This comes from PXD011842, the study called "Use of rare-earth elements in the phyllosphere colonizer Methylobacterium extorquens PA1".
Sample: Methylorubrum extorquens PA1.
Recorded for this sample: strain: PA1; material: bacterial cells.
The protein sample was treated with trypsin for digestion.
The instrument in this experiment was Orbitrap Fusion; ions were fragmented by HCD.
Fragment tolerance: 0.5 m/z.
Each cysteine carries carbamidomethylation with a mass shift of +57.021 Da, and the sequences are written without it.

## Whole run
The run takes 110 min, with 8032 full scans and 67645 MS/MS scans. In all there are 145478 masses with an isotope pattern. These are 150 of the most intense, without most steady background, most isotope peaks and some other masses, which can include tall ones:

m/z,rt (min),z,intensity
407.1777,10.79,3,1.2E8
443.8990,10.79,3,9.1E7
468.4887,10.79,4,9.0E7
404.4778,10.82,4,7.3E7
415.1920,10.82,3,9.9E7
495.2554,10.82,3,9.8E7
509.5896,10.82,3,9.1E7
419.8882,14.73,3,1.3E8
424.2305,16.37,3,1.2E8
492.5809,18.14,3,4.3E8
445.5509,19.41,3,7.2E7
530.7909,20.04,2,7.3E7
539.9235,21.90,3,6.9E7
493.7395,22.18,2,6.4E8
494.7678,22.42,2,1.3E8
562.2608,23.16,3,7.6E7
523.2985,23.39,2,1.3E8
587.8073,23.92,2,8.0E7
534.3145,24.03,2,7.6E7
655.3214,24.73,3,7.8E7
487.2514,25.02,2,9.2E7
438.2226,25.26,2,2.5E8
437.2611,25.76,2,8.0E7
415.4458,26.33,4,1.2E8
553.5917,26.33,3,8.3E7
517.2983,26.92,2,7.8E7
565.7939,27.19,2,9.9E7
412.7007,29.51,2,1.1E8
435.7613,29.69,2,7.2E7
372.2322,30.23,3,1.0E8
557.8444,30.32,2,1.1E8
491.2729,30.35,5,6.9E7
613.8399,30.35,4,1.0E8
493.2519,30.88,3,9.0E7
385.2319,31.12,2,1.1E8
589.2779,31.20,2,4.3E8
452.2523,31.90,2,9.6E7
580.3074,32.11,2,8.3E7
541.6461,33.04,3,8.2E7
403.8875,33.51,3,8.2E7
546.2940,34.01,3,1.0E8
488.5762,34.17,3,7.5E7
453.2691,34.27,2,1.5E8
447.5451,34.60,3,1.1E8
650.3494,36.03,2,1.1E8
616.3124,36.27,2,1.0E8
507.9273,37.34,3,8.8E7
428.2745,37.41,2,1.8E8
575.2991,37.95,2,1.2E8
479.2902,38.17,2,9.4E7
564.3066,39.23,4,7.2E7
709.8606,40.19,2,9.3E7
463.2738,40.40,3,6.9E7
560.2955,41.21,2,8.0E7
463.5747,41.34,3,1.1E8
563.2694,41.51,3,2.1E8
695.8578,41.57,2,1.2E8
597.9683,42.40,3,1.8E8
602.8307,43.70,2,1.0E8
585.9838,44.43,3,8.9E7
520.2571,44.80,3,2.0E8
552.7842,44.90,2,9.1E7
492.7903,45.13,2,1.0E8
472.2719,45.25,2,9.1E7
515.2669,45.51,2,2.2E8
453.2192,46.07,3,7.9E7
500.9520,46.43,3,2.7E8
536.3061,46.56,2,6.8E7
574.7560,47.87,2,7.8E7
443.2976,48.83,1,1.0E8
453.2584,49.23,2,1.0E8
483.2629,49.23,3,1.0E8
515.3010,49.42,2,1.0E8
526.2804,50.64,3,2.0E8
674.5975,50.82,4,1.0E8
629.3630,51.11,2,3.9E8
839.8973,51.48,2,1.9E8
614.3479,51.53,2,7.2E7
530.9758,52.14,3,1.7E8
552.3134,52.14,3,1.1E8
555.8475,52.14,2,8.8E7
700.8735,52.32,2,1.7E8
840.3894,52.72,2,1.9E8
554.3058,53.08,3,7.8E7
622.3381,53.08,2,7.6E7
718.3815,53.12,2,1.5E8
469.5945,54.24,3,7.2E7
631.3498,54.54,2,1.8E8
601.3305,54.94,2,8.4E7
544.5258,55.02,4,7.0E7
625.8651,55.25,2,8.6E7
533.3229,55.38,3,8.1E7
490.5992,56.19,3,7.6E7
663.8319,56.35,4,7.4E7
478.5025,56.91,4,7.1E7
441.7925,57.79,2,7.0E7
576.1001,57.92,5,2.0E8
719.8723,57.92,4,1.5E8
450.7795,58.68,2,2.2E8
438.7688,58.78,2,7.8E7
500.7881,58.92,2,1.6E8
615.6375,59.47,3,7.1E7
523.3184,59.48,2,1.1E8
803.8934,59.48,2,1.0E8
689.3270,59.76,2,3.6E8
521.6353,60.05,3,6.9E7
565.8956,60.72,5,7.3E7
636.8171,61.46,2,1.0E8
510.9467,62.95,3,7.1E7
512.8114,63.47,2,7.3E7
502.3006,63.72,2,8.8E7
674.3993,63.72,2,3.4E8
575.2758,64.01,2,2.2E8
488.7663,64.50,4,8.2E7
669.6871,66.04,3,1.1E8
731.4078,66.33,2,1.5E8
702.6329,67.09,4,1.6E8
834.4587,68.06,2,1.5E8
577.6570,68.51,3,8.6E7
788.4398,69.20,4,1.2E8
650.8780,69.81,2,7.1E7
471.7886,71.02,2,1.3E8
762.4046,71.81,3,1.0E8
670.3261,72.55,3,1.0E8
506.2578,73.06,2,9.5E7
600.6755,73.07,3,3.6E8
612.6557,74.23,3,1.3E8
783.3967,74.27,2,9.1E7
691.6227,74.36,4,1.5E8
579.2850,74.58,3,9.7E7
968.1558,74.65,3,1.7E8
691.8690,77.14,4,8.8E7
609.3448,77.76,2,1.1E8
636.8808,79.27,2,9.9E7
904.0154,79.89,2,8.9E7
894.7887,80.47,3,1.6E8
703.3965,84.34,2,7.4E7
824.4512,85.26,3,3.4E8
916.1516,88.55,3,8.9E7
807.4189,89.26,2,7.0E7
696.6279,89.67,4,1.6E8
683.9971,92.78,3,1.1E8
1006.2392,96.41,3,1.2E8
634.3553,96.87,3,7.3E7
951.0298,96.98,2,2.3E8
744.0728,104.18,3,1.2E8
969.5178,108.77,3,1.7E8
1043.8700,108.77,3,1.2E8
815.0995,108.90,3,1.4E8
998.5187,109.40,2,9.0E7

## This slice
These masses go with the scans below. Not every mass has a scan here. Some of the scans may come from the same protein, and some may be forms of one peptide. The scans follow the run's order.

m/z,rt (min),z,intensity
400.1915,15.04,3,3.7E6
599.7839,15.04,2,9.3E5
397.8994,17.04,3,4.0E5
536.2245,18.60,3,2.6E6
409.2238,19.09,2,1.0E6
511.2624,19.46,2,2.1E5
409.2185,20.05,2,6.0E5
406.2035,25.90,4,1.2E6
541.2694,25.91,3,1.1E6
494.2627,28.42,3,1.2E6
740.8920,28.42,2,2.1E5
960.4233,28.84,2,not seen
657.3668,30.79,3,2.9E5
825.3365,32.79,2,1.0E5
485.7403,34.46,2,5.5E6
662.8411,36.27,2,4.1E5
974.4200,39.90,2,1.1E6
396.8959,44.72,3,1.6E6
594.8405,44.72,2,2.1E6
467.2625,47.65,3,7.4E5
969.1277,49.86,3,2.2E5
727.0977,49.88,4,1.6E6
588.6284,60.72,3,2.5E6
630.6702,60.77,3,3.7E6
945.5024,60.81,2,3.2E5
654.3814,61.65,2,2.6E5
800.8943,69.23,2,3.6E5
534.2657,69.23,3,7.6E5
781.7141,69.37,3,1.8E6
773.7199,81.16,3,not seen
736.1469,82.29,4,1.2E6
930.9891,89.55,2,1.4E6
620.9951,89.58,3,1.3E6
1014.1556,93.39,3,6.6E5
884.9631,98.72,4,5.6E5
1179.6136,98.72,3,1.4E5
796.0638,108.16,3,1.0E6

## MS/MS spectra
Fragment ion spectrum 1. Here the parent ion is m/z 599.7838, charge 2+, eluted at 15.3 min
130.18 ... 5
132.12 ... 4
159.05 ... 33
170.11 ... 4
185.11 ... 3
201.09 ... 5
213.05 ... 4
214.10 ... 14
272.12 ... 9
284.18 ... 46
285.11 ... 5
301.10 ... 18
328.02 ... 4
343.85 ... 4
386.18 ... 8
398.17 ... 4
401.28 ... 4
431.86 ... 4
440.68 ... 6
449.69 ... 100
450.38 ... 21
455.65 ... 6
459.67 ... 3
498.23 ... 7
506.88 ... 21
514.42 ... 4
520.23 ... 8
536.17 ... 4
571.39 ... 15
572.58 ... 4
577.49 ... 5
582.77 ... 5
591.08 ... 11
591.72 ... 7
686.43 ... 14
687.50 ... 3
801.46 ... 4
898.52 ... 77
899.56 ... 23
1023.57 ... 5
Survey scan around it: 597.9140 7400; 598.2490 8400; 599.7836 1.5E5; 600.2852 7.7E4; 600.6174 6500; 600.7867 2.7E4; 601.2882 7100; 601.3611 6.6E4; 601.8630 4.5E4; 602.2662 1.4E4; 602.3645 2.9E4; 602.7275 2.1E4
Proposed peptides:
1. WNPDDGKNPR (99%)
From: Succinate dehydrogenase iron-sulfur subunit (sdhB, Q84FZ2, Methylorubrum extorquens)
Matched peaks: 272.12 y2, 284.18 b2-NH3, 301.10 b2, 343.85 y6^2, 386.18 y3, 398.17 b3, 401.28 y7^2, 449.69 y8^2, 506.88 y9^2, 514.42 y4, 571.39 y5, 572.58 y5 isotope, 591.08 p-H2O^2, 686.43 y6, 687.50 y6 isotope, 801.46 y7, 898.52 y8, 899.56 y8 isotope

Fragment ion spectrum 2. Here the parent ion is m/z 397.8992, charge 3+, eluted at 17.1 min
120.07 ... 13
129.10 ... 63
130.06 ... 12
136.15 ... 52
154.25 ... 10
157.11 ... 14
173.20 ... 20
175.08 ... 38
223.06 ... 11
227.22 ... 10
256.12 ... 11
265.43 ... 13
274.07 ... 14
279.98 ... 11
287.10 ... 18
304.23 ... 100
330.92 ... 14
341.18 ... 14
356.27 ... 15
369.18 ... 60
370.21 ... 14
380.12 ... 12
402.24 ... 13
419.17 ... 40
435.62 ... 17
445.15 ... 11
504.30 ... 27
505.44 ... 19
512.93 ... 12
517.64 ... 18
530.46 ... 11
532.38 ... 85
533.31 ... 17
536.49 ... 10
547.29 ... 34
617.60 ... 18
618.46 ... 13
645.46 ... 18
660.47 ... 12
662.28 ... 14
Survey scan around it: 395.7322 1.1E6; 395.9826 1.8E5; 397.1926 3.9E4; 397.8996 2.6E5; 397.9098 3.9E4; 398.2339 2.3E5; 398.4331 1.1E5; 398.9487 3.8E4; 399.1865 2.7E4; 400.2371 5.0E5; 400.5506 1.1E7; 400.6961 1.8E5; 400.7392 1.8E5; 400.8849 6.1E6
Proposed peptides:
1. RVLYLKDER (99%)
From: DNA gyrase subunit B (gyrB, A0A2N9ARK0, Methylorubrum extorquens)
Matched peaks: 129.10 a1, 136.15 imm(Y), 157.11 y1-H2O, 175.08 y1, 256.12 b2, 274.07 y4^2, 287.10 y2-NH3, 304.23 y2, 330.92 y5^2, 341.18 a3, 369.18 b3, 370.21 b3 isotope, 419.17 y3, 532.38 b4, 533.31 b4 isotope, 547.29 y4, 645.46 b5, 660.47 y5

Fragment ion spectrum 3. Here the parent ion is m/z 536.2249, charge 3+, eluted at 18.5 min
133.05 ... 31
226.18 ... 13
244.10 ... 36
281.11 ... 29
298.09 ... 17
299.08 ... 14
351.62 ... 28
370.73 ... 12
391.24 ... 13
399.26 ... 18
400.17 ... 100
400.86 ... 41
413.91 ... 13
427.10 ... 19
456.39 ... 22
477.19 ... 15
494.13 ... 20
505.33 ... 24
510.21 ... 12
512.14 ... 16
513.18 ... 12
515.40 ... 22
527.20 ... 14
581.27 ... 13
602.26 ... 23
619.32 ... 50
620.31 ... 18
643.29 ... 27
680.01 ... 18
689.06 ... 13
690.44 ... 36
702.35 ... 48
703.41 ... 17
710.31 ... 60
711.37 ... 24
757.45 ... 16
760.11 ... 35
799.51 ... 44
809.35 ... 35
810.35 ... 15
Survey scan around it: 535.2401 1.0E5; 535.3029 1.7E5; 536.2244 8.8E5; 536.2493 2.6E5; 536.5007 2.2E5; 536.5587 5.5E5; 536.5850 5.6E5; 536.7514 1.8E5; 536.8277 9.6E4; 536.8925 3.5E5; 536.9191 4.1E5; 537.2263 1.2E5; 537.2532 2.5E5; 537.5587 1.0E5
Proposed peptides:
1. CHTIMNCANTCPK (99%)
From: Succinate dehydrogenase iron-sulfur subunit (sdhB, Q84FZ2, Methylorubrum extorquens)
Matched peaks: 133.05 a1, 226.18 y2-H2O, 244.10 y2, 298.09 b2, 399.26 b3, 505.33 y4, 512.14 b4, 602.26 b10^2 or y5-NH3, 619.32 y5, 620.31 y5 isotope, 643.29 b5, 690.44 y6, 757.45 b6

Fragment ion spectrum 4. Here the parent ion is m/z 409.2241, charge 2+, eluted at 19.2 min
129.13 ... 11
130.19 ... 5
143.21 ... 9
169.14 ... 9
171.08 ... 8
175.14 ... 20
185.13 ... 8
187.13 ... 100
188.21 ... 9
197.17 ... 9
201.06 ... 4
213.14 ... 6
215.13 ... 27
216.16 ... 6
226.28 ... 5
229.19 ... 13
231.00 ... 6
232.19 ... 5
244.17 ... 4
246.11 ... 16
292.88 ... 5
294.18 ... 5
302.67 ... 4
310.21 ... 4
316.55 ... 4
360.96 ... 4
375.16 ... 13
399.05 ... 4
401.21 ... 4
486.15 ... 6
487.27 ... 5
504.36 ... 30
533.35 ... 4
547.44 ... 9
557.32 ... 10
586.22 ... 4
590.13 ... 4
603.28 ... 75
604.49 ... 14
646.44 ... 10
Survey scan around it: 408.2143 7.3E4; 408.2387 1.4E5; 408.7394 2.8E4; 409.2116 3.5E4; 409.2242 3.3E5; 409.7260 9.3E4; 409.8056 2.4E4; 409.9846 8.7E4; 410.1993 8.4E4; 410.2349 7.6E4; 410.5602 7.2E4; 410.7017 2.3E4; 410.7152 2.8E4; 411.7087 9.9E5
Proposed peptides:
1. TLVEEAR (99%)
From: DNA gyrase subunit B (gyrB, A0A2N9ARK0, Methylorubrum extorquens)
Matched peaks: 175.14 y1, 187.13 a2, 197.17 b2-H2O, 215.13 b2, 229.19 y2-NH3, 246.11 y2, 375.16 y3, 486.15 y4-H2O, 504.36 y4, 586.22 y5-NH3, 603.28 y5

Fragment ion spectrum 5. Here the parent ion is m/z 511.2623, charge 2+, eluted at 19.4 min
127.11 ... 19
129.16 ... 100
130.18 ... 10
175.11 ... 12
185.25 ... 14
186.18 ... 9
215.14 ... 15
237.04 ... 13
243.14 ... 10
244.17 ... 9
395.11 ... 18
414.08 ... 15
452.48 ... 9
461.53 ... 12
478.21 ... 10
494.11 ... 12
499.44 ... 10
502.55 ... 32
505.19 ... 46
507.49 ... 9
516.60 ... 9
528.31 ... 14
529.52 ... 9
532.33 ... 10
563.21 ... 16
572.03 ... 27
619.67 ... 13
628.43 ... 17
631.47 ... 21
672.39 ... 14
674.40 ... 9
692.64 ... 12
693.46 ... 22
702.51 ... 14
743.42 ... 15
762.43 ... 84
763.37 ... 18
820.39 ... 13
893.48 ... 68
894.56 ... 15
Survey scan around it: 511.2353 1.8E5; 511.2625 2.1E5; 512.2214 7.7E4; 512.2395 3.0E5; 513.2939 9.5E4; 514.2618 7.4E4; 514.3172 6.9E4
Proposed peptides:
1. KMMVEREV (99%)
From: Succinate dehydrogenase iron-sulfur subunit (sdhB, Q84FZ2, Methylorubrum extorquens)
Matched peaks: 243.14 b2-NH3, 502.55 p-H2O^2, 532.33 y4, 631.47 y5, 762.43 y6, 763.37 y6 isotope, 893.48 y7, 894.56 y7 isotope

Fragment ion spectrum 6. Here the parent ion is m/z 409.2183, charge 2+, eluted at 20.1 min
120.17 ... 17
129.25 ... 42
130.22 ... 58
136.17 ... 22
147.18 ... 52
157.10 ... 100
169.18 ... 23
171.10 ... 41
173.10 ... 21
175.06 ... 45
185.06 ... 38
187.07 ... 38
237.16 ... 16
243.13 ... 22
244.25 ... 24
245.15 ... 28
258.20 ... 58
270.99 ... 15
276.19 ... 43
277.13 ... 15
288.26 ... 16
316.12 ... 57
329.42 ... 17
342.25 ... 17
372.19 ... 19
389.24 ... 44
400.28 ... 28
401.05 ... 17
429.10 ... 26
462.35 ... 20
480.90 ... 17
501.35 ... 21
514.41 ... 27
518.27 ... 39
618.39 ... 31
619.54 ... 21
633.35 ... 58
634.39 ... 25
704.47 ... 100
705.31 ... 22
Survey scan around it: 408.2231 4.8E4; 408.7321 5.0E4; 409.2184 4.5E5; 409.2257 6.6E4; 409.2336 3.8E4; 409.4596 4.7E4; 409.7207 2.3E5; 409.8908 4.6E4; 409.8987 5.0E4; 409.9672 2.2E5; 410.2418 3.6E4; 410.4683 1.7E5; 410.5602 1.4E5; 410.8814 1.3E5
Proposed peptides:
1. IADEIEK (99%)
From: DNA gyrase subunit B (gyrB, A0A2N9ARK0, Methylorubrum extorquens)
Matched peaks: 147.18 y1, 157.10 a2, 185.06 b2, 276.19 y2, 372.19 y3-NH3, 389.24 y3, 400.28 p-H2O^2, 429.10 b4, 518.27 y4, 633.35 y5, 634.39 y5 isotope, 704.47 y6, 705.31 y6 isotope

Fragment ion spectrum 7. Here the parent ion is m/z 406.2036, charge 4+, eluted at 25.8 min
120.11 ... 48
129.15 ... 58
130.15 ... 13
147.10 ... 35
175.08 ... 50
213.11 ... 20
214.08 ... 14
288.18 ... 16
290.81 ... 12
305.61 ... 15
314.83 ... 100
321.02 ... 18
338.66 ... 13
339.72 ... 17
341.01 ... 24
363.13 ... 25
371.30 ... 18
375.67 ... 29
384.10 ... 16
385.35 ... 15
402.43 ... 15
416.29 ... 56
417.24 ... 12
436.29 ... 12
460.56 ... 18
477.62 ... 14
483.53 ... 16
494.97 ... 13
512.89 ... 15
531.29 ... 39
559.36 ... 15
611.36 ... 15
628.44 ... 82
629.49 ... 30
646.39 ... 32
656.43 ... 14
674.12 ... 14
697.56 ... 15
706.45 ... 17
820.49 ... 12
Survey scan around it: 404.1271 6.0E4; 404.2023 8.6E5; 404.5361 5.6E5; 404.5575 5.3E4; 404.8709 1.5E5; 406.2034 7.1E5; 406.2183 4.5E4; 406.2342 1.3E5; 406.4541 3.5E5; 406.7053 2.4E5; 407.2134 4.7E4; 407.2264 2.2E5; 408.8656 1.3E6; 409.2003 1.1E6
Proposed peptides:
1. SSTDREGFNPDKLR (99%)
From: DNA gyrase subunit B (gyrB, A0A2N9ARK0, Methylorubrum extorquens)
Matched peaks: 120.11 imm(F), 147.10 a2, 175.08 y1 or b2, 288.18 y2, 314.83 y5^2, 338.66 b6^2, 363.13 a4, 416.29 y3, 417.24 y3 isotope, 436.29 y7-H2O^2, 483.53 y12^3 or b13^3, 531.29 y4, 611.36 y5-NH3, 628.44 y5, 629.49 y5 isotope, 674.12 y11^2

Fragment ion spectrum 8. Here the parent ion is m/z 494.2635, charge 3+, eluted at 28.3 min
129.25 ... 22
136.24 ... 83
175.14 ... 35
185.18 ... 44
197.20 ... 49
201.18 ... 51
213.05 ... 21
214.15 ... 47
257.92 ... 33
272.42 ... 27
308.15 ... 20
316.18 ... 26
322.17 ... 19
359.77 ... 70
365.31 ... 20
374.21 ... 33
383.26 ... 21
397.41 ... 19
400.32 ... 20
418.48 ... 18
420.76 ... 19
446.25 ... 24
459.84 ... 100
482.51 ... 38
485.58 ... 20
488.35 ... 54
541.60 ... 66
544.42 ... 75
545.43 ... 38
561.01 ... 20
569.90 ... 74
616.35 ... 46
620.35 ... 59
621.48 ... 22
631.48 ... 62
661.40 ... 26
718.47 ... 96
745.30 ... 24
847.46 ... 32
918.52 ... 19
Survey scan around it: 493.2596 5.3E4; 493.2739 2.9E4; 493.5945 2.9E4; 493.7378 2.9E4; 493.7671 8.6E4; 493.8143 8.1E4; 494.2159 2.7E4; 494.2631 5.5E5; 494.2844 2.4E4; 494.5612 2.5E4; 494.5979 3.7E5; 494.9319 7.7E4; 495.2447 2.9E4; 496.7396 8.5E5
Proposed peptides:
1. QLTGYAESSGIAKR (99%)
From: DNA gyrase subunit B (gyrB, A0A2N9ARK0, Methylorubrum extorquens)
Matched peaks: 136.24 imm(Y), 175.14 y1, 214.15 a2, 316.18 y6^2, 359.77 y7^2, 374.21 y3, 383.26 b4-NH3, 400.32 b4, 459.84 y9^2, 488.35 p-H2O^3, 541.60 y10^2, 544.42 y5, 561.01 y11-H2O^2, 569.90 y11^2, 616.35 b6-H2O, 620.35 y12^2, 631.48 y6, 718.47 y7, 745.30 b7-H2O, 847.46 y8, 918.52 y9

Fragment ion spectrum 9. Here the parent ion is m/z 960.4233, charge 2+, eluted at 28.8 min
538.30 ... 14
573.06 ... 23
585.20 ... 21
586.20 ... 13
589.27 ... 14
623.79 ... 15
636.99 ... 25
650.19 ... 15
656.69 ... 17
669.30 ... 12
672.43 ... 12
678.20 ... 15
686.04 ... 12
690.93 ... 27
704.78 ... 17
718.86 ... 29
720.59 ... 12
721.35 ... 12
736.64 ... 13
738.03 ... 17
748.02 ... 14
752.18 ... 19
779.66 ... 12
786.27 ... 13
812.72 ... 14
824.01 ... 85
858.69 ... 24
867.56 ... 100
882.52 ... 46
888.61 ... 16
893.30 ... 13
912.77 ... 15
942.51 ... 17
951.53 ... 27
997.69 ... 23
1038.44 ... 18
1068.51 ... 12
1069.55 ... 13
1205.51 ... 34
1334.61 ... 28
Proposed peptides:
1. ADSPNTEHADSYGAESIR (90%)
From: DNA gyrase subunit B (gyrB, A0A2N9ARK0, Methylorubrum extorquens)
Matched peaks: 824.01 y15^2, 867.56 y16^2, 882.52 y8, 951.53 p-H2O^2, 997.69 y9, 1038.44 b10, 1068.51 y10, 1205.51 y11, 1334.61 y12

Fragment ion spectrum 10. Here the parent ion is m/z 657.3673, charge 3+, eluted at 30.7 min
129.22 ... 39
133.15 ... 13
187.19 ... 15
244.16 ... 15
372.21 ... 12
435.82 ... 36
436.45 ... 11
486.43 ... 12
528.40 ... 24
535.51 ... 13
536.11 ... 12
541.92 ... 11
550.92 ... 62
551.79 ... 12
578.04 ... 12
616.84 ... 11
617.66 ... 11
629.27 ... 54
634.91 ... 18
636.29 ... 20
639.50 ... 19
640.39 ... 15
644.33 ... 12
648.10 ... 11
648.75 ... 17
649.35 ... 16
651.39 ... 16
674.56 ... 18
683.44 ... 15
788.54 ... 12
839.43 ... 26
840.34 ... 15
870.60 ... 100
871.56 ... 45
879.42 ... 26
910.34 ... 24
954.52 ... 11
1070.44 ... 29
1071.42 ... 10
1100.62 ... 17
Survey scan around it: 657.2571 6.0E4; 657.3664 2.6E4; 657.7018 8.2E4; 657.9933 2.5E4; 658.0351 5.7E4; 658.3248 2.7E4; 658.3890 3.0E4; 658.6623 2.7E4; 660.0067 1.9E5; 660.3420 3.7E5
Proposed peptides:
1. SRKPVDGMTKPVTVLGER (90%)
From: DNA gyrase subunit B (gyrB, A0A2N9ARK0, Methylorubrum extorquens)
Matched peaks: 244.16 b2, 372.21 b3, 435.82 y8^2, 436.45 b8^2, 644.33 y12^2, 649.35 b12^2, 651.39 p-H2O^3, 674.56 y6, 683.44 b6, 870.60 y8, 954.52 b9-H2O, 1100.62 b10

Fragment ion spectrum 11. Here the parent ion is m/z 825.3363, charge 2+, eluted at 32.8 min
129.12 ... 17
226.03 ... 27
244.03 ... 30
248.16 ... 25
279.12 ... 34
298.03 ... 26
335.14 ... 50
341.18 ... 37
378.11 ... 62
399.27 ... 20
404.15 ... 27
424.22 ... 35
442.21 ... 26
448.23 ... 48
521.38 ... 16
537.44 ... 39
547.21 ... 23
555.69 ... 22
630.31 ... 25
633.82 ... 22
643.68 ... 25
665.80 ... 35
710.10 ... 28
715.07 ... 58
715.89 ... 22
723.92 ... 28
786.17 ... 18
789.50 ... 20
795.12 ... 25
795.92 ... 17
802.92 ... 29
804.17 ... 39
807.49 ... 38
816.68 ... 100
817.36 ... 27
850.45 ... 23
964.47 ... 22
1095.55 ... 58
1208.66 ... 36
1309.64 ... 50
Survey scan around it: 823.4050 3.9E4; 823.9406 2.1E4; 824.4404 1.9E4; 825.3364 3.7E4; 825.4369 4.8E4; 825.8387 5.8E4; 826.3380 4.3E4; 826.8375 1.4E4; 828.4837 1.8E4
Relative to scan 3, this peptide measures about 43.01 Da heavier. Recurring here: scan 3's y2. Shifted by that mass: that scan's b2 to 341.18, b3 to 442.21.
Proposed peptides:
1. [+43.0058]-CHTIMNCANTCPK (90%)
From: Succinate dehydrogenase iron-sulfur subunit (sdhB, Q84FZ2, Methylorubrum extorquens)
Matched peaks: 129.12 y1-H2O, 244.03 y2, 341.18 b2, 404.15 y3, 424.22 b3-H2O, 442.21 b3, 537.44 b4-H2O, 723.92 y12^2, 816.68 p-H2O^2, 850.45 y7, 964.47 y8, 1095.55 y9, 1208.66 y10, 1309.64 y11

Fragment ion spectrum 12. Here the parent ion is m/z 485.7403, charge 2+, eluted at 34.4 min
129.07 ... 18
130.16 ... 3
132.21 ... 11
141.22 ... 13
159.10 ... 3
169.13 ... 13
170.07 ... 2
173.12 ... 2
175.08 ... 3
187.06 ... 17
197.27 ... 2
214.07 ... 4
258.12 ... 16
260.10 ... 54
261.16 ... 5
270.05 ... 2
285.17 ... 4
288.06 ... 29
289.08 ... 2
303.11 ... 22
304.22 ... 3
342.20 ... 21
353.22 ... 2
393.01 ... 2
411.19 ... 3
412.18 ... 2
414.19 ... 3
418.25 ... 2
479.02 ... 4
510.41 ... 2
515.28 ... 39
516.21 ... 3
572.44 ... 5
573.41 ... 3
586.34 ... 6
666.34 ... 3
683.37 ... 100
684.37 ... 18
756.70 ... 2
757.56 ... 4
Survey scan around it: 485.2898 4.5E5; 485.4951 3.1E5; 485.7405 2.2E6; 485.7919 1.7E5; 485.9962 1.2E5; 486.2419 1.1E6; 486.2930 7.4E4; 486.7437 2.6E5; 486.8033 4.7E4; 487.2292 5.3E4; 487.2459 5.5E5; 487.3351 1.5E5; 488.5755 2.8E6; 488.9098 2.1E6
Proposed peptides:
1. TWPAPDGAR (99%)
From: Succinate dehydrogenase iron-sulfur subunit (sdhB, Q84FZ2, Methylorubrum extorquens)
Matched peaks: 159.10 imm(W), 175.08 y1, 258.12 y5^2, 260.10 a2, 270.05 b2-H2O, 288.06 b2, 303.11 y3, 342.20 y7^2, 418.25 y4, 515.28 y5, 516.21 y5 isotope, 586.34 y6, 666.34 y7-NH3, 683.37 y7, 684.37 y7 isotope

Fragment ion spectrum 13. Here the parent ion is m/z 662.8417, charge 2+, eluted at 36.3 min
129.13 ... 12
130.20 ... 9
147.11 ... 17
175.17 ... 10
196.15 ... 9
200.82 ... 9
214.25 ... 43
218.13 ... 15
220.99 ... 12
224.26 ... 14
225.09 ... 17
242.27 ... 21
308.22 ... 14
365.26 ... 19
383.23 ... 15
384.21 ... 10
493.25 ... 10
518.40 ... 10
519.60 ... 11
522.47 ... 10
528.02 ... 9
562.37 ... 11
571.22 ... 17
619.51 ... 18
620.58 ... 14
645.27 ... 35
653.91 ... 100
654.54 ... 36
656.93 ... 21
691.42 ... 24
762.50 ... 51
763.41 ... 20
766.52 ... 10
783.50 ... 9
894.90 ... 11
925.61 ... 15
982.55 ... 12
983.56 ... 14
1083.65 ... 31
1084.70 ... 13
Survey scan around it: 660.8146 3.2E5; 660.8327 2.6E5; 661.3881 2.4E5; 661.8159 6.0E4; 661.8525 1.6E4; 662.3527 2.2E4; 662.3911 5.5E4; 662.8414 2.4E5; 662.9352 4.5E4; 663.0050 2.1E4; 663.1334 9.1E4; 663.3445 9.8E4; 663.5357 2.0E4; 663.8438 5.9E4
Against scan 8, the neutral mass is about 156.10 Da lighter. Shifted by that mass: that scan's y3 to 218.13 (y2 here), y7 to 562.37 (y6 here), y8 to 691.42 (y7 here), y9 to 762.50 (y8 here).
Proposed peptides:
1. QLTGYAESSGIAK (99%)
From: DNA gyrase subunit B (gyrB, A0A2N9ARK0, Methylorubrum extorquens)
Matched peaks: 129.13 y1-H2O, 147.11 y1, 214.25 a2, 218.13 y2, 224.26 b2-H2O, 225.09 b2-NH3, 242.27 b2, 383.23 b4-NH3, 562.37 y6, 653.91 p-H2O^2, 691.42 y7, 762.50 y8, 925.61 y9, 982.55 y10, 1083.65 y11, 1084.70 y11 isotope

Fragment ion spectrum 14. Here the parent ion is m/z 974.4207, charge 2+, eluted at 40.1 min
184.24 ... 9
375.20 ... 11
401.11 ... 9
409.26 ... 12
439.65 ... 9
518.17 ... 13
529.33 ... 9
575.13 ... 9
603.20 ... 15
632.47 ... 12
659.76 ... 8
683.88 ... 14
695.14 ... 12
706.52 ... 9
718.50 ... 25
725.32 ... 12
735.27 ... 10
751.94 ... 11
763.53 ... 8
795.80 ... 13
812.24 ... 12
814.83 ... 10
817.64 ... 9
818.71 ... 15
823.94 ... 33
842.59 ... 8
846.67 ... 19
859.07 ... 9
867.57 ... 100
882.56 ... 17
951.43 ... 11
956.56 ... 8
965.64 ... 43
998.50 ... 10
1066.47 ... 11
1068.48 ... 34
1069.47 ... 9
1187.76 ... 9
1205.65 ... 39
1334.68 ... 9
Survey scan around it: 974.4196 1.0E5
Against scan 9, the neutral mass is about 27.99 Da heavier. The peaks in common include scan 9's y8, y10, y11, y12, y15^2 and y16^2. Moved by the same mass: scan 9's b10 to 1066.47.
Proposed peptides:
1. [+27.9949]-ADSPNTEHADSYGAESIR (80%)
From: DNA gyrase subunit B (gyrB, A0A2N9ARK0, Methylorubrum extorquens), if the peptide is right
Matched peaks: 375.20 y3, 632.47 y6, 718.50 y13^2, 725.32 b7-H2O, 823.94 y15^2, 867.57 y16^2, 882.56 y8, 951.43 b9, 965.64 p-H2O^2, 1066.47 b10, 1068.48 y10, 1069.47 y10 isotope, 1205.65 y11, 1334.68 y12

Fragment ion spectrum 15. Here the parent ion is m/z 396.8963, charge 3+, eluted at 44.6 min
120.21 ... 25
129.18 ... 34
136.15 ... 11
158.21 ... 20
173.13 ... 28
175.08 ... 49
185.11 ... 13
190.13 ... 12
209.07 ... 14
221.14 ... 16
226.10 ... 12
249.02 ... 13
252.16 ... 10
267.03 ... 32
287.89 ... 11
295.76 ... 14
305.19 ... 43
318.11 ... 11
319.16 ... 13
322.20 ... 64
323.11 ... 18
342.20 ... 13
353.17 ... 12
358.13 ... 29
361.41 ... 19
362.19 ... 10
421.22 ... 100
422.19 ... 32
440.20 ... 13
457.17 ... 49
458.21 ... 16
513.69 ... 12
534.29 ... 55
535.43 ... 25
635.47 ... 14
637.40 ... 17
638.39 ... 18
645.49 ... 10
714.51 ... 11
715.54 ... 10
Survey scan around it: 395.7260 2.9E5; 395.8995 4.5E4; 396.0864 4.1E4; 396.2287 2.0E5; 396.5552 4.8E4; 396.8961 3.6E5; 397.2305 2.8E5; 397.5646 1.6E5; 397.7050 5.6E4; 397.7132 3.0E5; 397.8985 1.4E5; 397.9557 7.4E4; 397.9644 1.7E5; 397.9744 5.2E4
Proposed peptides:
1. NKVDPTLVFR (99%)
From: Succinate dehydrogenase iron-sulfur subunit (sdhB, Q84FZ2, Methylorubrum extorquens)
Matched peaks: 175.08 y1, 226.10 b2-NH3, 318.11 y5^2, 319.16 b6-H2O^2, 322.20 y2, 342.20 b3, 421.22 y3, 422.19 y3 isotope, 440.20 b4-NH3, 457.17 b4, 458.21 b4 isotope, 534.29 y4, 535.43 y4 isotope, 635.47 y5

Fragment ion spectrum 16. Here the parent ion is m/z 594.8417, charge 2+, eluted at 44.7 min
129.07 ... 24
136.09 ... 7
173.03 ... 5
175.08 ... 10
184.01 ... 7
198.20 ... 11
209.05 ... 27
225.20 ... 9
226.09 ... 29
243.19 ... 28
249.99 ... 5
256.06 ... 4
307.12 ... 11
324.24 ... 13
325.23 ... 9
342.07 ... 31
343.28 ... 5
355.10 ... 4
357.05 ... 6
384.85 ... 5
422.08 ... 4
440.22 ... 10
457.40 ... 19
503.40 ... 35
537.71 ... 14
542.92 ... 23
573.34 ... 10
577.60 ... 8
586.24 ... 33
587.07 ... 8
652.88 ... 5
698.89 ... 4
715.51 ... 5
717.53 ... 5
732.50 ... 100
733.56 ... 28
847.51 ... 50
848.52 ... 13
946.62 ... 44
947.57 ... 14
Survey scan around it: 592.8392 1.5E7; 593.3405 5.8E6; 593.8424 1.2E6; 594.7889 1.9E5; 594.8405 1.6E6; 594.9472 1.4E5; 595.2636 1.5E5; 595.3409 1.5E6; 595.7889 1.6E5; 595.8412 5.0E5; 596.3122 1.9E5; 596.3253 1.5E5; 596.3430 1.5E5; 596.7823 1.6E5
Same neutral mass as scan 15, in a different charge state and at about the same time. The peaks in common include that scan's b3, b4 and y1.
Proposed peptides:
1. NKVDPTLVFR (99%)
From: Succinate dehydrogenase iron-sulfur subunit (sdhB, Q84FZ2, Methylorubrum extorquens)
Matched peaks: 175.08 y1, 225.20 b2-H2O, 226.09 b2-NH3, 243.19 b2, 324.24 b3-H2O, 342.07 b3, 384.85 b7^2, 440.22 b4-NH3, 457.40 b4, 537.71 y9^2, 586.24 p-H2O^2, 715.51 y6-NH3, 732.50 y6, 733.56 y6 isotope, 847.51 y7, 848.52 y7 isotope, 946.62 y8, 947.57 y8 isotope

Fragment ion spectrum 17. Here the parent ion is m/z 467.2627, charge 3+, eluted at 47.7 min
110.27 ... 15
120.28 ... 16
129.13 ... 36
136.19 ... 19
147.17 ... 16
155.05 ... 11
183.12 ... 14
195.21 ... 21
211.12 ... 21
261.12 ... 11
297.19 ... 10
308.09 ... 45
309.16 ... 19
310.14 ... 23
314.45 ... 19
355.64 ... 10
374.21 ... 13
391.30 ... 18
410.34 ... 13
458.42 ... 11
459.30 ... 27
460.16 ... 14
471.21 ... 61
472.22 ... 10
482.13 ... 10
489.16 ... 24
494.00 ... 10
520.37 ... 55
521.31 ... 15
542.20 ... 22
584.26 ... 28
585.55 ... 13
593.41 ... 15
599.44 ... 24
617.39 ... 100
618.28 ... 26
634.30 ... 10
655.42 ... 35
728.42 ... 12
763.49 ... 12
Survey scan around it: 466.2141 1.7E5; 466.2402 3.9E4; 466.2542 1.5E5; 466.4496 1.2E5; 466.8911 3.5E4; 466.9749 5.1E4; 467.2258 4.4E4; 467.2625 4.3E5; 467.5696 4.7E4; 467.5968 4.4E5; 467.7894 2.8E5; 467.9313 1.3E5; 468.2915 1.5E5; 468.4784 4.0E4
Proposed peptides:
1. GHLYIAQPPLYK (99%)
From: DNA gyrase subunit B (gyrB, A0A2N9ARK0, Methylorubrum extorquens)
Matched peaks: 129.13 y1-H2O, 136.19 imm(Y), 147.17 y1, 195.21 b2, 308.09 b3, 310.14 y2, 471.21 b4, 472.22 b4 isotope, 520.37 y4, 521.31 y4 isotope, 584.26 b5, 617.39 y5, 618.28 y5 isotope, 655.42 b6, 728.42 y6-NH3

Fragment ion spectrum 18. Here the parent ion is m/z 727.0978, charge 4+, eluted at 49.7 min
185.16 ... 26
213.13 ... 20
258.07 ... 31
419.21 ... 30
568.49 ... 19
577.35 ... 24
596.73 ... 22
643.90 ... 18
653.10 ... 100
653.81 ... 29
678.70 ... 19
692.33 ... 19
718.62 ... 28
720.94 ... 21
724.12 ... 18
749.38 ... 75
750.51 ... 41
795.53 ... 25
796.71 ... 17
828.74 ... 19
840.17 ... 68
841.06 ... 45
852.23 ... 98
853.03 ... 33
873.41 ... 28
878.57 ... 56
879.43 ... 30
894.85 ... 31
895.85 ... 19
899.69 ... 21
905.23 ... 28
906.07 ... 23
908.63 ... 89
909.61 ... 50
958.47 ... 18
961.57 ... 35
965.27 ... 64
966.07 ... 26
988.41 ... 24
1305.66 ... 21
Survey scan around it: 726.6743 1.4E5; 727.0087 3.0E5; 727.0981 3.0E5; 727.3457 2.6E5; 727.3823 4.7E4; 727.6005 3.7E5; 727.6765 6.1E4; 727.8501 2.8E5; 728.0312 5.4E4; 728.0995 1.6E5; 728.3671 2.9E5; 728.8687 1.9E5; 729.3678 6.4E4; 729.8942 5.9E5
Proposed peptides:
1. LADCQERDPSKCELLLVEGDSAGGSAK (90%)
From: DNA gyrase subunit B (gyrB, A0A2N9ARK0, Methylorubrum extorquens)
Matched peaks: 185.16 b2, 419.21 y5, 568.49 b14^3, 577.35 y7, 643.90 b16^3, 678.70 y20^3, 692.33 y8, 749.38 y9, 750.51 y9 isotope, 795.53 b13^2, 852.23 b14^2, 873.41 b7, 878.57 y10, 879.43 y10 isotope, 899.69 b15-H2O^2, 908.63 b15^2, 965.27 b16^2, 988.41 b8

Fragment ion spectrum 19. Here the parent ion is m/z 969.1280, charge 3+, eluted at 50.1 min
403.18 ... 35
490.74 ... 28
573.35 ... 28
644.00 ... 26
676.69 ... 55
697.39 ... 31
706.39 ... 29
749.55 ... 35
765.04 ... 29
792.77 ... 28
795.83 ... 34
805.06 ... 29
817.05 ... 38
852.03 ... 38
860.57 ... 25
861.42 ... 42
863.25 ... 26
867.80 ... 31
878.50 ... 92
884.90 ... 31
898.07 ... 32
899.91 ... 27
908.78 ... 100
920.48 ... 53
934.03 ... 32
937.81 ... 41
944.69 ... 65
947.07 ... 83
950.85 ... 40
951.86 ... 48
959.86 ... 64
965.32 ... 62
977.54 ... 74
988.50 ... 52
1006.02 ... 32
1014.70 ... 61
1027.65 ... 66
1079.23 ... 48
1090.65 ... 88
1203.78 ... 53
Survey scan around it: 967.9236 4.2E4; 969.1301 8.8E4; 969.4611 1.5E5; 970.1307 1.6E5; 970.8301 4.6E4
The same neutral mass as scan 18, in a different charge state and at about the same time. Shared peaks include scan 18's b8, b13^2, b14^2, b15^2, b16^2, b16^3, y9 and y10.
Proposed peptides:
1. LADCQERDPSKCELLLVEGDSAGGSAK (90%)
From: DNA gyrase subunit B (gyrB, A0A2N9ARK0, Methylorubrum extorquens)
Matched peaks: 644.00 b16^3, 749.55 y9, 795.83 b13^2, 852.03 b14^2, 860.57 y10-H2O, 867.80 y17^2 or b24^3, 878.50 y10, 899.91 b15-H2O^2 or b15-NH3^2, 908.78 b15^2, 959.86 y19^2, 965.32 b16^2, 977.54 y11, 988.50 b8, 1014.70 b17^2, 1079.23 b18^2, 1090.65 y12, 1203.78 y13

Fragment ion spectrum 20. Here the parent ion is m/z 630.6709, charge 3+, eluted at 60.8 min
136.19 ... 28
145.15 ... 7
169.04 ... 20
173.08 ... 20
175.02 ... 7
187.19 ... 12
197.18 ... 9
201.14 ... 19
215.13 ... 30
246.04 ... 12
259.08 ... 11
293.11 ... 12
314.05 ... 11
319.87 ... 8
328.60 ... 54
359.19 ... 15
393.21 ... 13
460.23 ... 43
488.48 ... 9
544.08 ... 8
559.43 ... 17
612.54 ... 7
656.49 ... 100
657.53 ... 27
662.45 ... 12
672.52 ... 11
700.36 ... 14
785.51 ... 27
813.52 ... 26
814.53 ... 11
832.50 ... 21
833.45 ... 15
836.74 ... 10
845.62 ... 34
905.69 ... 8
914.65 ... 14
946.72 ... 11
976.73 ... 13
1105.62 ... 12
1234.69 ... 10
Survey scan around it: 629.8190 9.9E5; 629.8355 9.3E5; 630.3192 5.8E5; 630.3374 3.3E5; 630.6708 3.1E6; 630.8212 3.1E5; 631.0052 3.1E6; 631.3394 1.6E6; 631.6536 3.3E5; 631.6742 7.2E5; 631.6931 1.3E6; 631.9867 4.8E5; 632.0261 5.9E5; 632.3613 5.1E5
Proposed peptides:
1. AETLREIYEEPVTLAR (99%)
From: DNA gyrase subunit B (gyrB, A0A2N9ARK0, Methylorubrum extorquens)
Matched peaks: 136.19 imm(Y), 173.08 a2, 175.02 y1, 201.14 b2, 319.87 y6-H2O^2, 328.60 y6^2, 359.19 y3, 393.21 y7^2, 460.23 y4, 559.43 y5, 656.49 y6, 657.53 y6 isotope, 700.36 b6, 785.51 y7, 813.52 b7, 814.53 b7 isotope, 836.74 y14-H2O^2, 845.62 y14^2, 914.65 y8, 1105.62 b9, 1234.69 b10

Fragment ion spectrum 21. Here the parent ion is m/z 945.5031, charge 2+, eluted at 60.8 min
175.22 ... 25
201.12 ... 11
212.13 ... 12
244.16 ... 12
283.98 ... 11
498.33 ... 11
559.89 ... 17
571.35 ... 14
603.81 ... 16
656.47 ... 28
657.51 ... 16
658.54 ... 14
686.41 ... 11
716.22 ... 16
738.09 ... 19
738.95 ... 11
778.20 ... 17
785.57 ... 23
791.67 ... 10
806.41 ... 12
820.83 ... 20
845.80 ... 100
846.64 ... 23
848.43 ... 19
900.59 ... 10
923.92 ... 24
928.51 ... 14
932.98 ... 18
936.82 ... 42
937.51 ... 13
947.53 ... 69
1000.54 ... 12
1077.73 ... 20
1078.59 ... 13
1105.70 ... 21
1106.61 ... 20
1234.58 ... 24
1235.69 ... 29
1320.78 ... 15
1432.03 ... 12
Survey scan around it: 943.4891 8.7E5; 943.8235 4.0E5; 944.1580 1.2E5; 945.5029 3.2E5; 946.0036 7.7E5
The same neutral mass as scan 20, in a different charge state and at about the same time. The peaks in common include scan 20's b2, b9, b10, y1, y6, y7 and y14^2.
Proposed peptides:
1. AETLREIYEEPVTLAR (99%)
From: DNA gyrase subunit B (gyrB, A0A2N9ARK0, Methylorubrum extorquens)
Matched peaks: 175.22 y1, 201.12 b2, 571.35 b5, 656.47 y6, 657.51 y6 isotope, 716.22 b12^2, 785.57 y7, 845.80 y14^2, 936.82 p-H2O^2, 1077.73 y9, 1078.59 y9 isotope, 1105.70 b9, 1234.58 b10

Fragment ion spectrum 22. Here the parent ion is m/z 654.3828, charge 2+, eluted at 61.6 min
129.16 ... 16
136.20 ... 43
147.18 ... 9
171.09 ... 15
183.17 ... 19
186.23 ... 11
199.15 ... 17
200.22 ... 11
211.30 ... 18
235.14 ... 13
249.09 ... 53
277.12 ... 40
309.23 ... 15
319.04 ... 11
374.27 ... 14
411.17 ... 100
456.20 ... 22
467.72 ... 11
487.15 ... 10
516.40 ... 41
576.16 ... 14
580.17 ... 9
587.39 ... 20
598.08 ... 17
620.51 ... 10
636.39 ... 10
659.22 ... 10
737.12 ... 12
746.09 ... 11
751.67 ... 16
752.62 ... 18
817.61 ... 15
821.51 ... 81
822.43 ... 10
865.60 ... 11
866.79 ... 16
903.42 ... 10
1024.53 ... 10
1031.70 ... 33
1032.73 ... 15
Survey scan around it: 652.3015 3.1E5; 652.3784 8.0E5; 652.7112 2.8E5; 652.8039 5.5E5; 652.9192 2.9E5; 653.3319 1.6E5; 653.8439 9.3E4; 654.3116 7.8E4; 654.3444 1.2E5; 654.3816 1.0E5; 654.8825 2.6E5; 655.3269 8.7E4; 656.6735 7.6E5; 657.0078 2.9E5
Proposed peptides:
1. IYPLPHMPVLK (99%)
From: Succinate dehydrogenase iron-sulfur subunit (sdhB, Q84FZ2, Methylorubrum extorquens)
Matched peaks: 129.16 y1-H2O, 136.20 imm(Y), 147.18 y1, 249.09 a2, 277.12 b2, 374.27 b3, 411.17 y7^2, 456.20 y4, 467.72 y8^2, 516.40 y9^2, 587.39 y5, 598.08 y10^2, 821.51 y7, 822.43 y7 isotope, 1031.70 y9, 1032.73 y9 isotope

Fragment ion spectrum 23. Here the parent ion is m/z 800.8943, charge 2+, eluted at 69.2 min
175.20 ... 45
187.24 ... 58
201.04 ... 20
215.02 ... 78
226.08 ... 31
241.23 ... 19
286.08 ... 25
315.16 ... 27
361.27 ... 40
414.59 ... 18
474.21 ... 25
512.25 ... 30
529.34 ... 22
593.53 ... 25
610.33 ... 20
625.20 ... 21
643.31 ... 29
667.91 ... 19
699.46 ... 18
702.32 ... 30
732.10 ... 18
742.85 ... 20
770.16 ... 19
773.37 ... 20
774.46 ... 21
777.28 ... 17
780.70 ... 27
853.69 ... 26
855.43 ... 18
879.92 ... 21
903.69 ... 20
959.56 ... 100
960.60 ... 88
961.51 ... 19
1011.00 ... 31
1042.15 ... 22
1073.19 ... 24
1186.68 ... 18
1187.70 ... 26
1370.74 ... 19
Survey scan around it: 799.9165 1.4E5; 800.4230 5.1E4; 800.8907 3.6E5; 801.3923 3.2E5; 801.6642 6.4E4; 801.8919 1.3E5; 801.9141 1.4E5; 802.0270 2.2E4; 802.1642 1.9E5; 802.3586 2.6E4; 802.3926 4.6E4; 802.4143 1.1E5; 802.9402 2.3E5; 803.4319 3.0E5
Proposed peptides:
1. DVAENLGEAEVLADR (99%)
From: DNA gyrase subunit B (gyrB, A0A2N9ARK0, Methylorubrum extorquens)
Matched peaks: 175.20 y1, 187.24 a2, 215.02 b2, 286.08 b3, 361.27 y3, 474.21 y4, 512.25 b5-NH3, 529.34 b5, 625.20 b6-NH3, 699.46 b7, 702.32 y6, 773.37 y7, 959.56 y9, 1186.68 y11

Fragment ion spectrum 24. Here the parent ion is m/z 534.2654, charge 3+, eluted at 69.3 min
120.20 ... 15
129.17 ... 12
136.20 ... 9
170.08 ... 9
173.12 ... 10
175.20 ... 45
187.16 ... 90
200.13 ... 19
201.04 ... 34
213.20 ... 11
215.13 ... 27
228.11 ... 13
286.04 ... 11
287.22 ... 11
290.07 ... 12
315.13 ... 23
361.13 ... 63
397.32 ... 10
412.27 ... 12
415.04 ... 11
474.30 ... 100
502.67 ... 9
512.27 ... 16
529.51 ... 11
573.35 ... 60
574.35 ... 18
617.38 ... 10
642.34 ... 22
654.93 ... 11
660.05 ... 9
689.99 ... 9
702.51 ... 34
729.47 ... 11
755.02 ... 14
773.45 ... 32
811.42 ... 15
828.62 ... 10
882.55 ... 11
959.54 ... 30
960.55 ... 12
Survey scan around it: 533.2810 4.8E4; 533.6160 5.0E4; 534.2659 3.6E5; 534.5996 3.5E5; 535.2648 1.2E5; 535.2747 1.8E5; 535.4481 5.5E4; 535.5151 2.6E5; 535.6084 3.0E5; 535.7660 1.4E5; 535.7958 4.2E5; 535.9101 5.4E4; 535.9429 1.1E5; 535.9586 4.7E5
Same neutral mass as scan 23, at another charge and at about the same time. Recurring here: that scan's b2, b3, y1, y3, y4, y6, y7 and y9.
Proposed peptides:
1. DVAENLGEAEVLADR (99%)
From: DNA gyrase subunit B (gyrB, A0A2N9ARK0, Methylorubrum extorquens)
Matched peaks: 175.20 y1, 187.16 a2, 215.13 b2, 286.04 b3, 290.07 y2, 361.13 y3, 415.04 b8^2 or b4, 474.30 y4, 512.27 b5-NH3, 573.35 y5, 574.35 y5 isotope, 642.34 b6, 702.51 y6, 773.45 y7, 811.42 b8-NH3, 959.54 y9, 960.55 y9 isotope

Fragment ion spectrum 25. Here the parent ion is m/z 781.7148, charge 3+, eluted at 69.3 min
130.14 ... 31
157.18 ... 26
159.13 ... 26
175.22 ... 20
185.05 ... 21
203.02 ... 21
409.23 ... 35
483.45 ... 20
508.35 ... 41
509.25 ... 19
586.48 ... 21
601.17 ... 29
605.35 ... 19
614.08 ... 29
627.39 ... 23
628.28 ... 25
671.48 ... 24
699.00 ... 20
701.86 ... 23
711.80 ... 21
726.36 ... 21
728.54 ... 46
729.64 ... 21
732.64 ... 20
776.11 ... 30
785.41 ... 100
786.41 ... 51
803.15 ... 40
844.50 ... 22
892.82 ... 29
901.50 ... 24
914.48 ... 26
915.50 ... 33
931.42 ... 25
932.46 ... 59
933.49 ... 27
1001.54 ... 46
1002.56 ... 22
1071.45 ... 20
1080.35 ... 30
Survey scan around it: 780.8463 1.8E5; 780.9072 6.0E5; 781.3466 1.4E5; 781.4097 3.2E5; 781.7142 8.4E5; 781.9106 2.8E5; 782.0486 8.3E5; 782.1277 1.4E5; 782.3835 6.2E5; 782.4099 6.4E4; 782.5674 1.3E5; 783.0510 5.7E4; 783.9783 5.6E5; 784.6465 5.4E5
Proposed peptides:
1. IADEIEKGWTGAASEGGYVFSR (99%)
From: DNA gyrase subunit B (gyrB, A0A2N9ARK0, Methylorubrum extorquens)
Matched peaks: 157.18 a2 or y1-H2O, 159.13 imm(W), 175.22 y1, 185.05 b2, 409.23 y3, 508.35 y4, 601.17 y12^2 or b11^2, 627.39 b12-H2O^2, 671.48 y5 or b6, 728.54 y6, 729.64 y6 isotope, 776.11 p-H2O^3, 785.41 y7, 786.41 y7 isotope, 901.50 y17^2, 914.48 y8, 1001.54 y9, 1002.56 y9 isotope, 1080.35 y20^2

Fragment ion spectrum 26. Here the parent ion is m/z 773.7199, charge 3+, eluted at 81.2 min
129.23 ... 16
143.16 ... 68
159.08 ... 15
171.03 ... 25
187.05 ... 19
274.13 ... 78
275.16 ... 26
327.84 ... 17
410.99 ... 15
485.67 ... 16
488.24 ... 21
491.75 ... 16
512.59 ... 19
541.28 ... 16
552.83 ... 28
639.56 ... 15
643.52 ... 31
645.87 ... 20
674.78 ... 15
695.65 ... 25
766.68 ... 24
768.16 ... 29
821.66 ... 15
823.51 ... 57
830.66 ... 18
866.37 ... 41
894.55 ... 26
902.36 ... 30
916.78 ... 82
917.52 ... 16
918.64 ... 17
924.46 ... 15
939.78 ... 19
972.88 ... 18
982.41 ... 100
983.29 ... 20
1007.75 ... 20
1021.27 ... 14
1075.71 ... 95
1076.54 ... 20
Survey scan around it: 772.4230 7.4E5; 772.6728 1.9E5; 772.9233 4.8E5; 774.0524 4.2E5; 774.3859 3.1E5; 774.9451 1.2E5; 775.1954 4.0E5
Proposed peptides:
1. GLGEMTAQQLWETTLDRDVR (99%)
From: DNA gyrase subunit B (gyrB, A0A2N9ARK0, Methylorubrum extorquens)
Matched peaks: 143.16 a2, 159.08 imm(W), 171.03 b2, 274.13 y2, 488.24 b5, 552.83 y9^2, 645.87 y10^2, 766.68 y12^2, 821.66 b15-H2O^2 or y13-H2O^2, 830.66 y13^2 or b15^2, 866.37 y14^2, 916.78 y15^2, 982.41 y16^2

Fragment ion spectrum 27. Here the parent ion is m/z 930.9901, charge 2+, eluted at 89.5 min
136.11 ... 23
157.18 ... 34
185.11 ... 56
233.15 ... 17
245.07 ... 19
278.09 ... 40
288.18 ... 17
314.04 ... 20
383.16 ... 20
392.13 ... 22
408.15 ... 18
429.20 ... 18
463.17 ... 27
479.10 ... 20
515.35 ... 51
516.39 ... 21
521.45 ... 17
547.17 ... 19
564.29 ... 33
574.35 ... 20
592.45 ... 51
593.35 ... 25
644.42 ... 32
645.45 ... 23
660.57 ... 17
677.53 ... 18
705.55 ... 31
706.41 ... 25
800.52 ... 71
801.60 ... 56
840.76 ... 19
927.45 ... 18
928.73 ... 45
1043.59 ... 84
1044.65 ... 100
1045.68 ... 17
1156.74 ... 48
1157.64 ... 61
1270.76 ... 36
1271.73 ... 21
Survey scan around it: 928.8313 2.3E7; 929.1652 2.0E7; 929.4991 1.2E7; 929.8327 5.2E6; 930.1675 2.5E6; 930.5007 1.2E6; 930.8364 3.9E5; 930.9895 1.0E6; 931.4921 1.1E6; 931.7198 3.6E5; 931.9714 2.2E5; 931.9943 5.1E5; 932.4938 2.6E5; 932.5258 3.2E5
Proposed peptides:
1. ALEDYLIDQGVEGAVLR (99%)
From: DNA gyrase subunit B (gyrB, A0A2N9ARK0, Methylorubrum extorquens)
Matched peaks: 136.11 imm(Y), 157.18 a2 or y1-H2O, 185.11 b2, 288.18 y2, 314.04 b3, 429.20 b4, 515.35 y5, 516.39 y5 isotope, 564.29 a5, 574.35 b5-H2O, 592.45 b5, 593.35 b5 isotope, 644.42 y6, 677.53 a6, 705.55 b6, 800.52 y8, 928.73 y9, 1043.59 y10, 1156.74 y11

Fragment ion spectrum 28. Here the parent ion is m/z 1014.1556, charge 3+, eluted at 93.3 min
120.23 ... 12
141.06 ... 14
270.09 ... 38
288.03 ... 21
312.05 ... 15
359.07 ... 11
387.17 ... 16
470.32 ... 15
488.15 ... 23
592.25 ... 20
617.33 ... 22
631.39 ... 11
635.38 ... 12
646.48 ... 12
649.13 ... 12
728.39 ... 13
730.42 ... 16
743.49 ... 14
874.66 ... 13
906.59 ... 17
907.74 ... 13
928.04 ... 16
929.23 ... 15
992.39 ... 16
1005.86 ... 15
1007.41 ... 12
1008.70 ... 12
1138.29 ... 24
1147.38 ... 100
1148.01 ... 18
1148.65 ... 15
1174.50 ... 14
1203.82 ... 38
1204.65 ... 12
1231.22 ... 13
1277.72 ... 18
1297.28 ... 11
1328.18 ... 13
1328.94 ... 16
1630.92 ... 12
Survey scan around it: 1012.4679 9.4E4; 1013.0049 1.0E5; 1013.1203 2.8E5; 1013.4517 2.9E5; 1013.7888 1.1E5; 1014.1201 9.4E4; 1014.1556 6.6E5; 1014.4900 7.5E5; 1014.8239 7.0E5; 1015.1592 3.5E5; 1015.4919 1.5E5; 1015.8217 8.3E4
Proposed peptides:
1. GTEVTFLPSTETFTMTEFDYPTLEKR (90%)
From: DNA gyrase subunit B (gyrB, A0A2N9ARK0, Methylorubrum extorquens)
Matched peaks: 120.23 imm(F), 141.06 b2-H2O, 270.09 b3-H2O, 288.03 b3, 387.17 b4, 470.32 b5-H2O, 488.15 b5, 617.33 b6-H2O, 635.38 b6, 646.48 y5, 730.42 b7-H2O, 743.49 y6, 906.59 y7, 907.74 y7 isotope, 928.04 b17-H2O^2, 1147.38 y19^2, 1203.82 y20^2, 1630.92 y13

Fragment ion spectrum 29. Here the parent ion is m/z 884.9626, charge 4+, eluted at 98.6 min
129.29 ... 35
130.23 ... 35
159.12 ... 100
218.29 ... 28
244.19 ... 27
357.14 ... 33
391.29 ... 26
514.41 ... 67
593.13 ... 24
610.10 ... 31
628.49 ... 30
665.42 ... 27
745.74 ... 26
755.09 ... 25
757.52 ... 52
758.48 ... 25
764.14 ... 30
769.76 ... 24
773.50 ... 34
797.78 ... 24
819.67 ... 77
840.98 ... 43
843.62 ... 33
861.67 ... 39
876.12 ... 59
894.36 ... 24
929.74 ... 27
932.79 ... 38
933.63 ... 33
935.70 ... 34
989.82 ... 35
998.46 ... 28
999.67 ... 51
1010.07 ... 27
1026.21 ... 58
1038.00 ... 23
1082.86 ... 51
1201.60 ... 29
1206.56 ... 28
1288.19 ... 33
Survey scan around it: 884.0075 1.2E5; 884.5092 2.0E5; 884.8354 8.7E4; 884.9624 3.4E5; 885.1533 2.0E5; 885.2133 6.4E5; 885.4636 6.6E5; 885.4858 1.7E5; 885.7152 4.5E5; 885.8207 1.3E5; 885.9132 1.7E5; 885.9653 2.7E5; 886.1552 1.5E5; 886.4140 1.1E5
Proposed peptides:
1. DKLVSSEVRPAVENILNEGLSTWLEENPAQAK (90%)
From: DNA gyrase subunit B (gyrB, A0A2N9ARK0, Methylorubrum extorquens)
Matched peaks: 129.29 y1-H2O, 130.23 y1-NH3, 159.12 imm(W), 218.29 y2, 244.19 b2, 514.41 y5, 628.49 y6, 665.42 b18^3, 757.52 y7, 758.48 y7 isotope, 819.67 b15^2, 876.12 b16^2, 894.36 y16^2, 999.67 y9, 1026.21 b19^2, 1082.86 b20^2

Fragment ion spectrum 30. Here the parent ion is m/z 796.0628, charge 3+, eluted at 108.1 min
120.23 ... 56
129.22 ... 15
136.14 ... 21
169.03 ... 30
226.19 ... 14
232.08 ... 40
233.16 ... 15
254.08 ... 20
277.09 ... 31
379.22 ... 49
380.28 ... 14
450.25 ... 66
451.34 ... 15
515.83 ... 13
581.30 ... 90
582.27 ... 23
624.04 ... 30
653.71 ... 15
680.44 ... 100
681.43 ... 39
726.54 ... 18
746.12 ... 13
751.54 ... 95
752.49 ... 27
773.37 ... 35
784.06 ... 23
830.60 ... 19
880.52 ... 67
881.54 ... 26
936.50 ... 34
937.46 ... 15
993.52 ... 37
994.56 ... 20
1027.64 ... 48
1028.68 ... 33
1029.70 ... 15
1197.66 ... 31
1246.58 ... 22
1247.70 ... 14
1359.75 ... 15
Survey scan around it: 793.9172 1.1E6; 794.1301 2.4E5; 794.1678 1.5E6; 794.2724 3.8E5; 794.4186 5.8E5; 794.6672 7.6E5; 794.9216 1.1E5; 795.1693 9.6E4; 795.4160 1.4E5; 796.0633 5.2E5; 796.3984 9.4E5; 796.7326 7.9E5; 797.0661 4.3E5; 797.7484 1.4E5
Proposed peptides:
1. KGDETELYGPVGLFEAVMAFGR (99%)
From: DNA gyrase subunit B (gyrB, A0A2N9ARK0, Methylorubrum extorquens)
Matched peaks: 120.23 imm(F), 136.14 imm(Y), 232.08 y2, 379.22 y3, 380.28 y3 isotope, 450.25 y4, 451.34 y4 isotope, 581.30 y5, 582.27 y5 isotope, 624.04 b12^2, 680.44 y6, 681.43 y6 isotope, 751.54 y7, 752.49 y7 isotope, 773.37 b7, 880.52 y8, 881.54 y8 isotope, 936.50 b8, 937.46 b8 isotope, 993.52 b9, 994.56 b9 isotope, 1027.64 y9, 1028.68 y9 isotope, 1197.66 y11, 1246.58 b12, 1247.70 b12 isotope, 1359.75 b13

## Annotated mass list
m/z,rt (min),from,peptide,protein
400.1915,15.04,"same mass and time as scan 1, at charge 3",WNPDDGKNPR,sdhB
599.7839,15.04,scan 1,WNPDDGKNPR,sdhB
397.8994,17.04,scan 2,RVLYLKDER,gyrB
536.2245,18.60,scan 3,CHTIMNCANTCPK,sdhB
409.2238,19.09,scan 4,TLVEEAR,gyrB
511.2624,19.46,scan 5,KMMVEREV,sdhB
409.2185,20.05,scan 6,IADEIEK,gyrB
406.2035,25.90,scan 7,SSTDREGFNPDKLR,gyrB
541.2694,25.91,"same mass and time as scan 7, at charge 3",SSTDREGFNPDKLR,gyrB
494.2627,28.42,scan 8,QLTGYAESSGIAKR,gyrB
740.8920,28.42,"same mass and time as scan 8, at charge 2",QLTGYAESSGIAKR,gyrB
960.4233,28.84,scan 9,ADSPNTEHADSYGAESIR,gyrB
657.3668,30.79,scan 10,SRKPVDGMTKPVTVLGER,gyrB
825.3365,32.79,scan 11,[+43.0058]-CHTIMNCANTCPK,sdhB
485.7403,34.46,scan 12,TWPAPDGAR,sdhB
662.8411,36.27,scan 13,QLTGYAESSGIAK,gyrB
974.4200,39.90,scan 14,[+27.9949]-ADSPNTEHADSYGAESIR (uncertain),"gyrB, if the peptide is right"
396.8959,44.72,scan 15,NKVDPTLVFR,sdhB
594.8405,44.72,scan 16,NKVDPTLVFR,sdhB
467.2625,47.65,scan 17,GHLYIAQPPLYK,gyrB
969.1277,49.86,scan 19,LADCQERDPSKCELLLVEGDSAGGSAK,gyrB
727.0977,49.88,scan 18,LADCQERDPSKCELLLVEGDSAGGSAK,gyrB
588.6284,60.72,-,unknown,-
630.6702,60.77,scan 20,AETLREIYEEPVTLAR,gyrB
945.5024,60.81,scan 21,AETLREIYEEPVTLAR,gyrB
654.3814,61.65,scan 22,IYPLPHMPVLK,sdhB
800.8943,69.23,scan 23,DVAENLGEAEVLADR,gyrB
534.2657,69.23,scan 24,DVAENLGEAEVLADR,gyrB
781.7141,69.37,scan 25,IADEIEKGWTGAASEGGYVFSR,gyrB
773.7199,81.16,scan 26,GLGEMTAQQLWETTLDRDVR,gyrB
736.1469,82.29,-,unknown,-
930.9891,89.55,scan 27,ALEDYLIDQGVEGAVLR,gyrB
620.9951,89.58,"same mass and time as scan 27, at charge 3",ALEDYLIDQGVEGAVLR,gyrB
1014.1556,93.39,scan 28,GTEVTFLPSTETFTMTEFDYPTLEKR,gyrB
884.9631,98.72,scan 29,DKLVSSEVRPAVENILNEGLSTWLEENPAQAK,gyrB
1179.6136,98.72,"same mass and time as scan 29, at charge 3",DKLVSSEVRPAVENILNEGLSTWLEENPAQAK,gyrB
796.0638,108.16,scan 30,KGDETELYGPVGLFEAVMAFGR,gyrB

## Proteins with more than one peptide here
- Scans 1, 3, 5, 11, 12, 15, 16 and 22: 6 peptides of Succinate dehydrogenase iron-sulfur subunit (sdhB, Q84FZ2, Methylorubrum extorquens). These scans cover residues 17-25, 35-44, 68-77, 128-138, 242-254 and 267-274 of its 274 residues.
- Scans 2, 4, 6, 7, 8, 9, 10, 13, 17, 18, 19, 20, 21, 23, 24, 25, 26, 27, 28, 29 and 30: 18 peptides of DNA gyrase subunit B (gyrB, A0A2N9ARK0, Methylorubrum extorquens). These scans cover residues 2-19, 173-198, 242-259, 304-317, 350-381, 419-445, 493-506, 542-553, 559-584, 598-604, 634-648, 656-677, 705-742 and 752-771 of its 815 residues. Scan 14 may belong here too.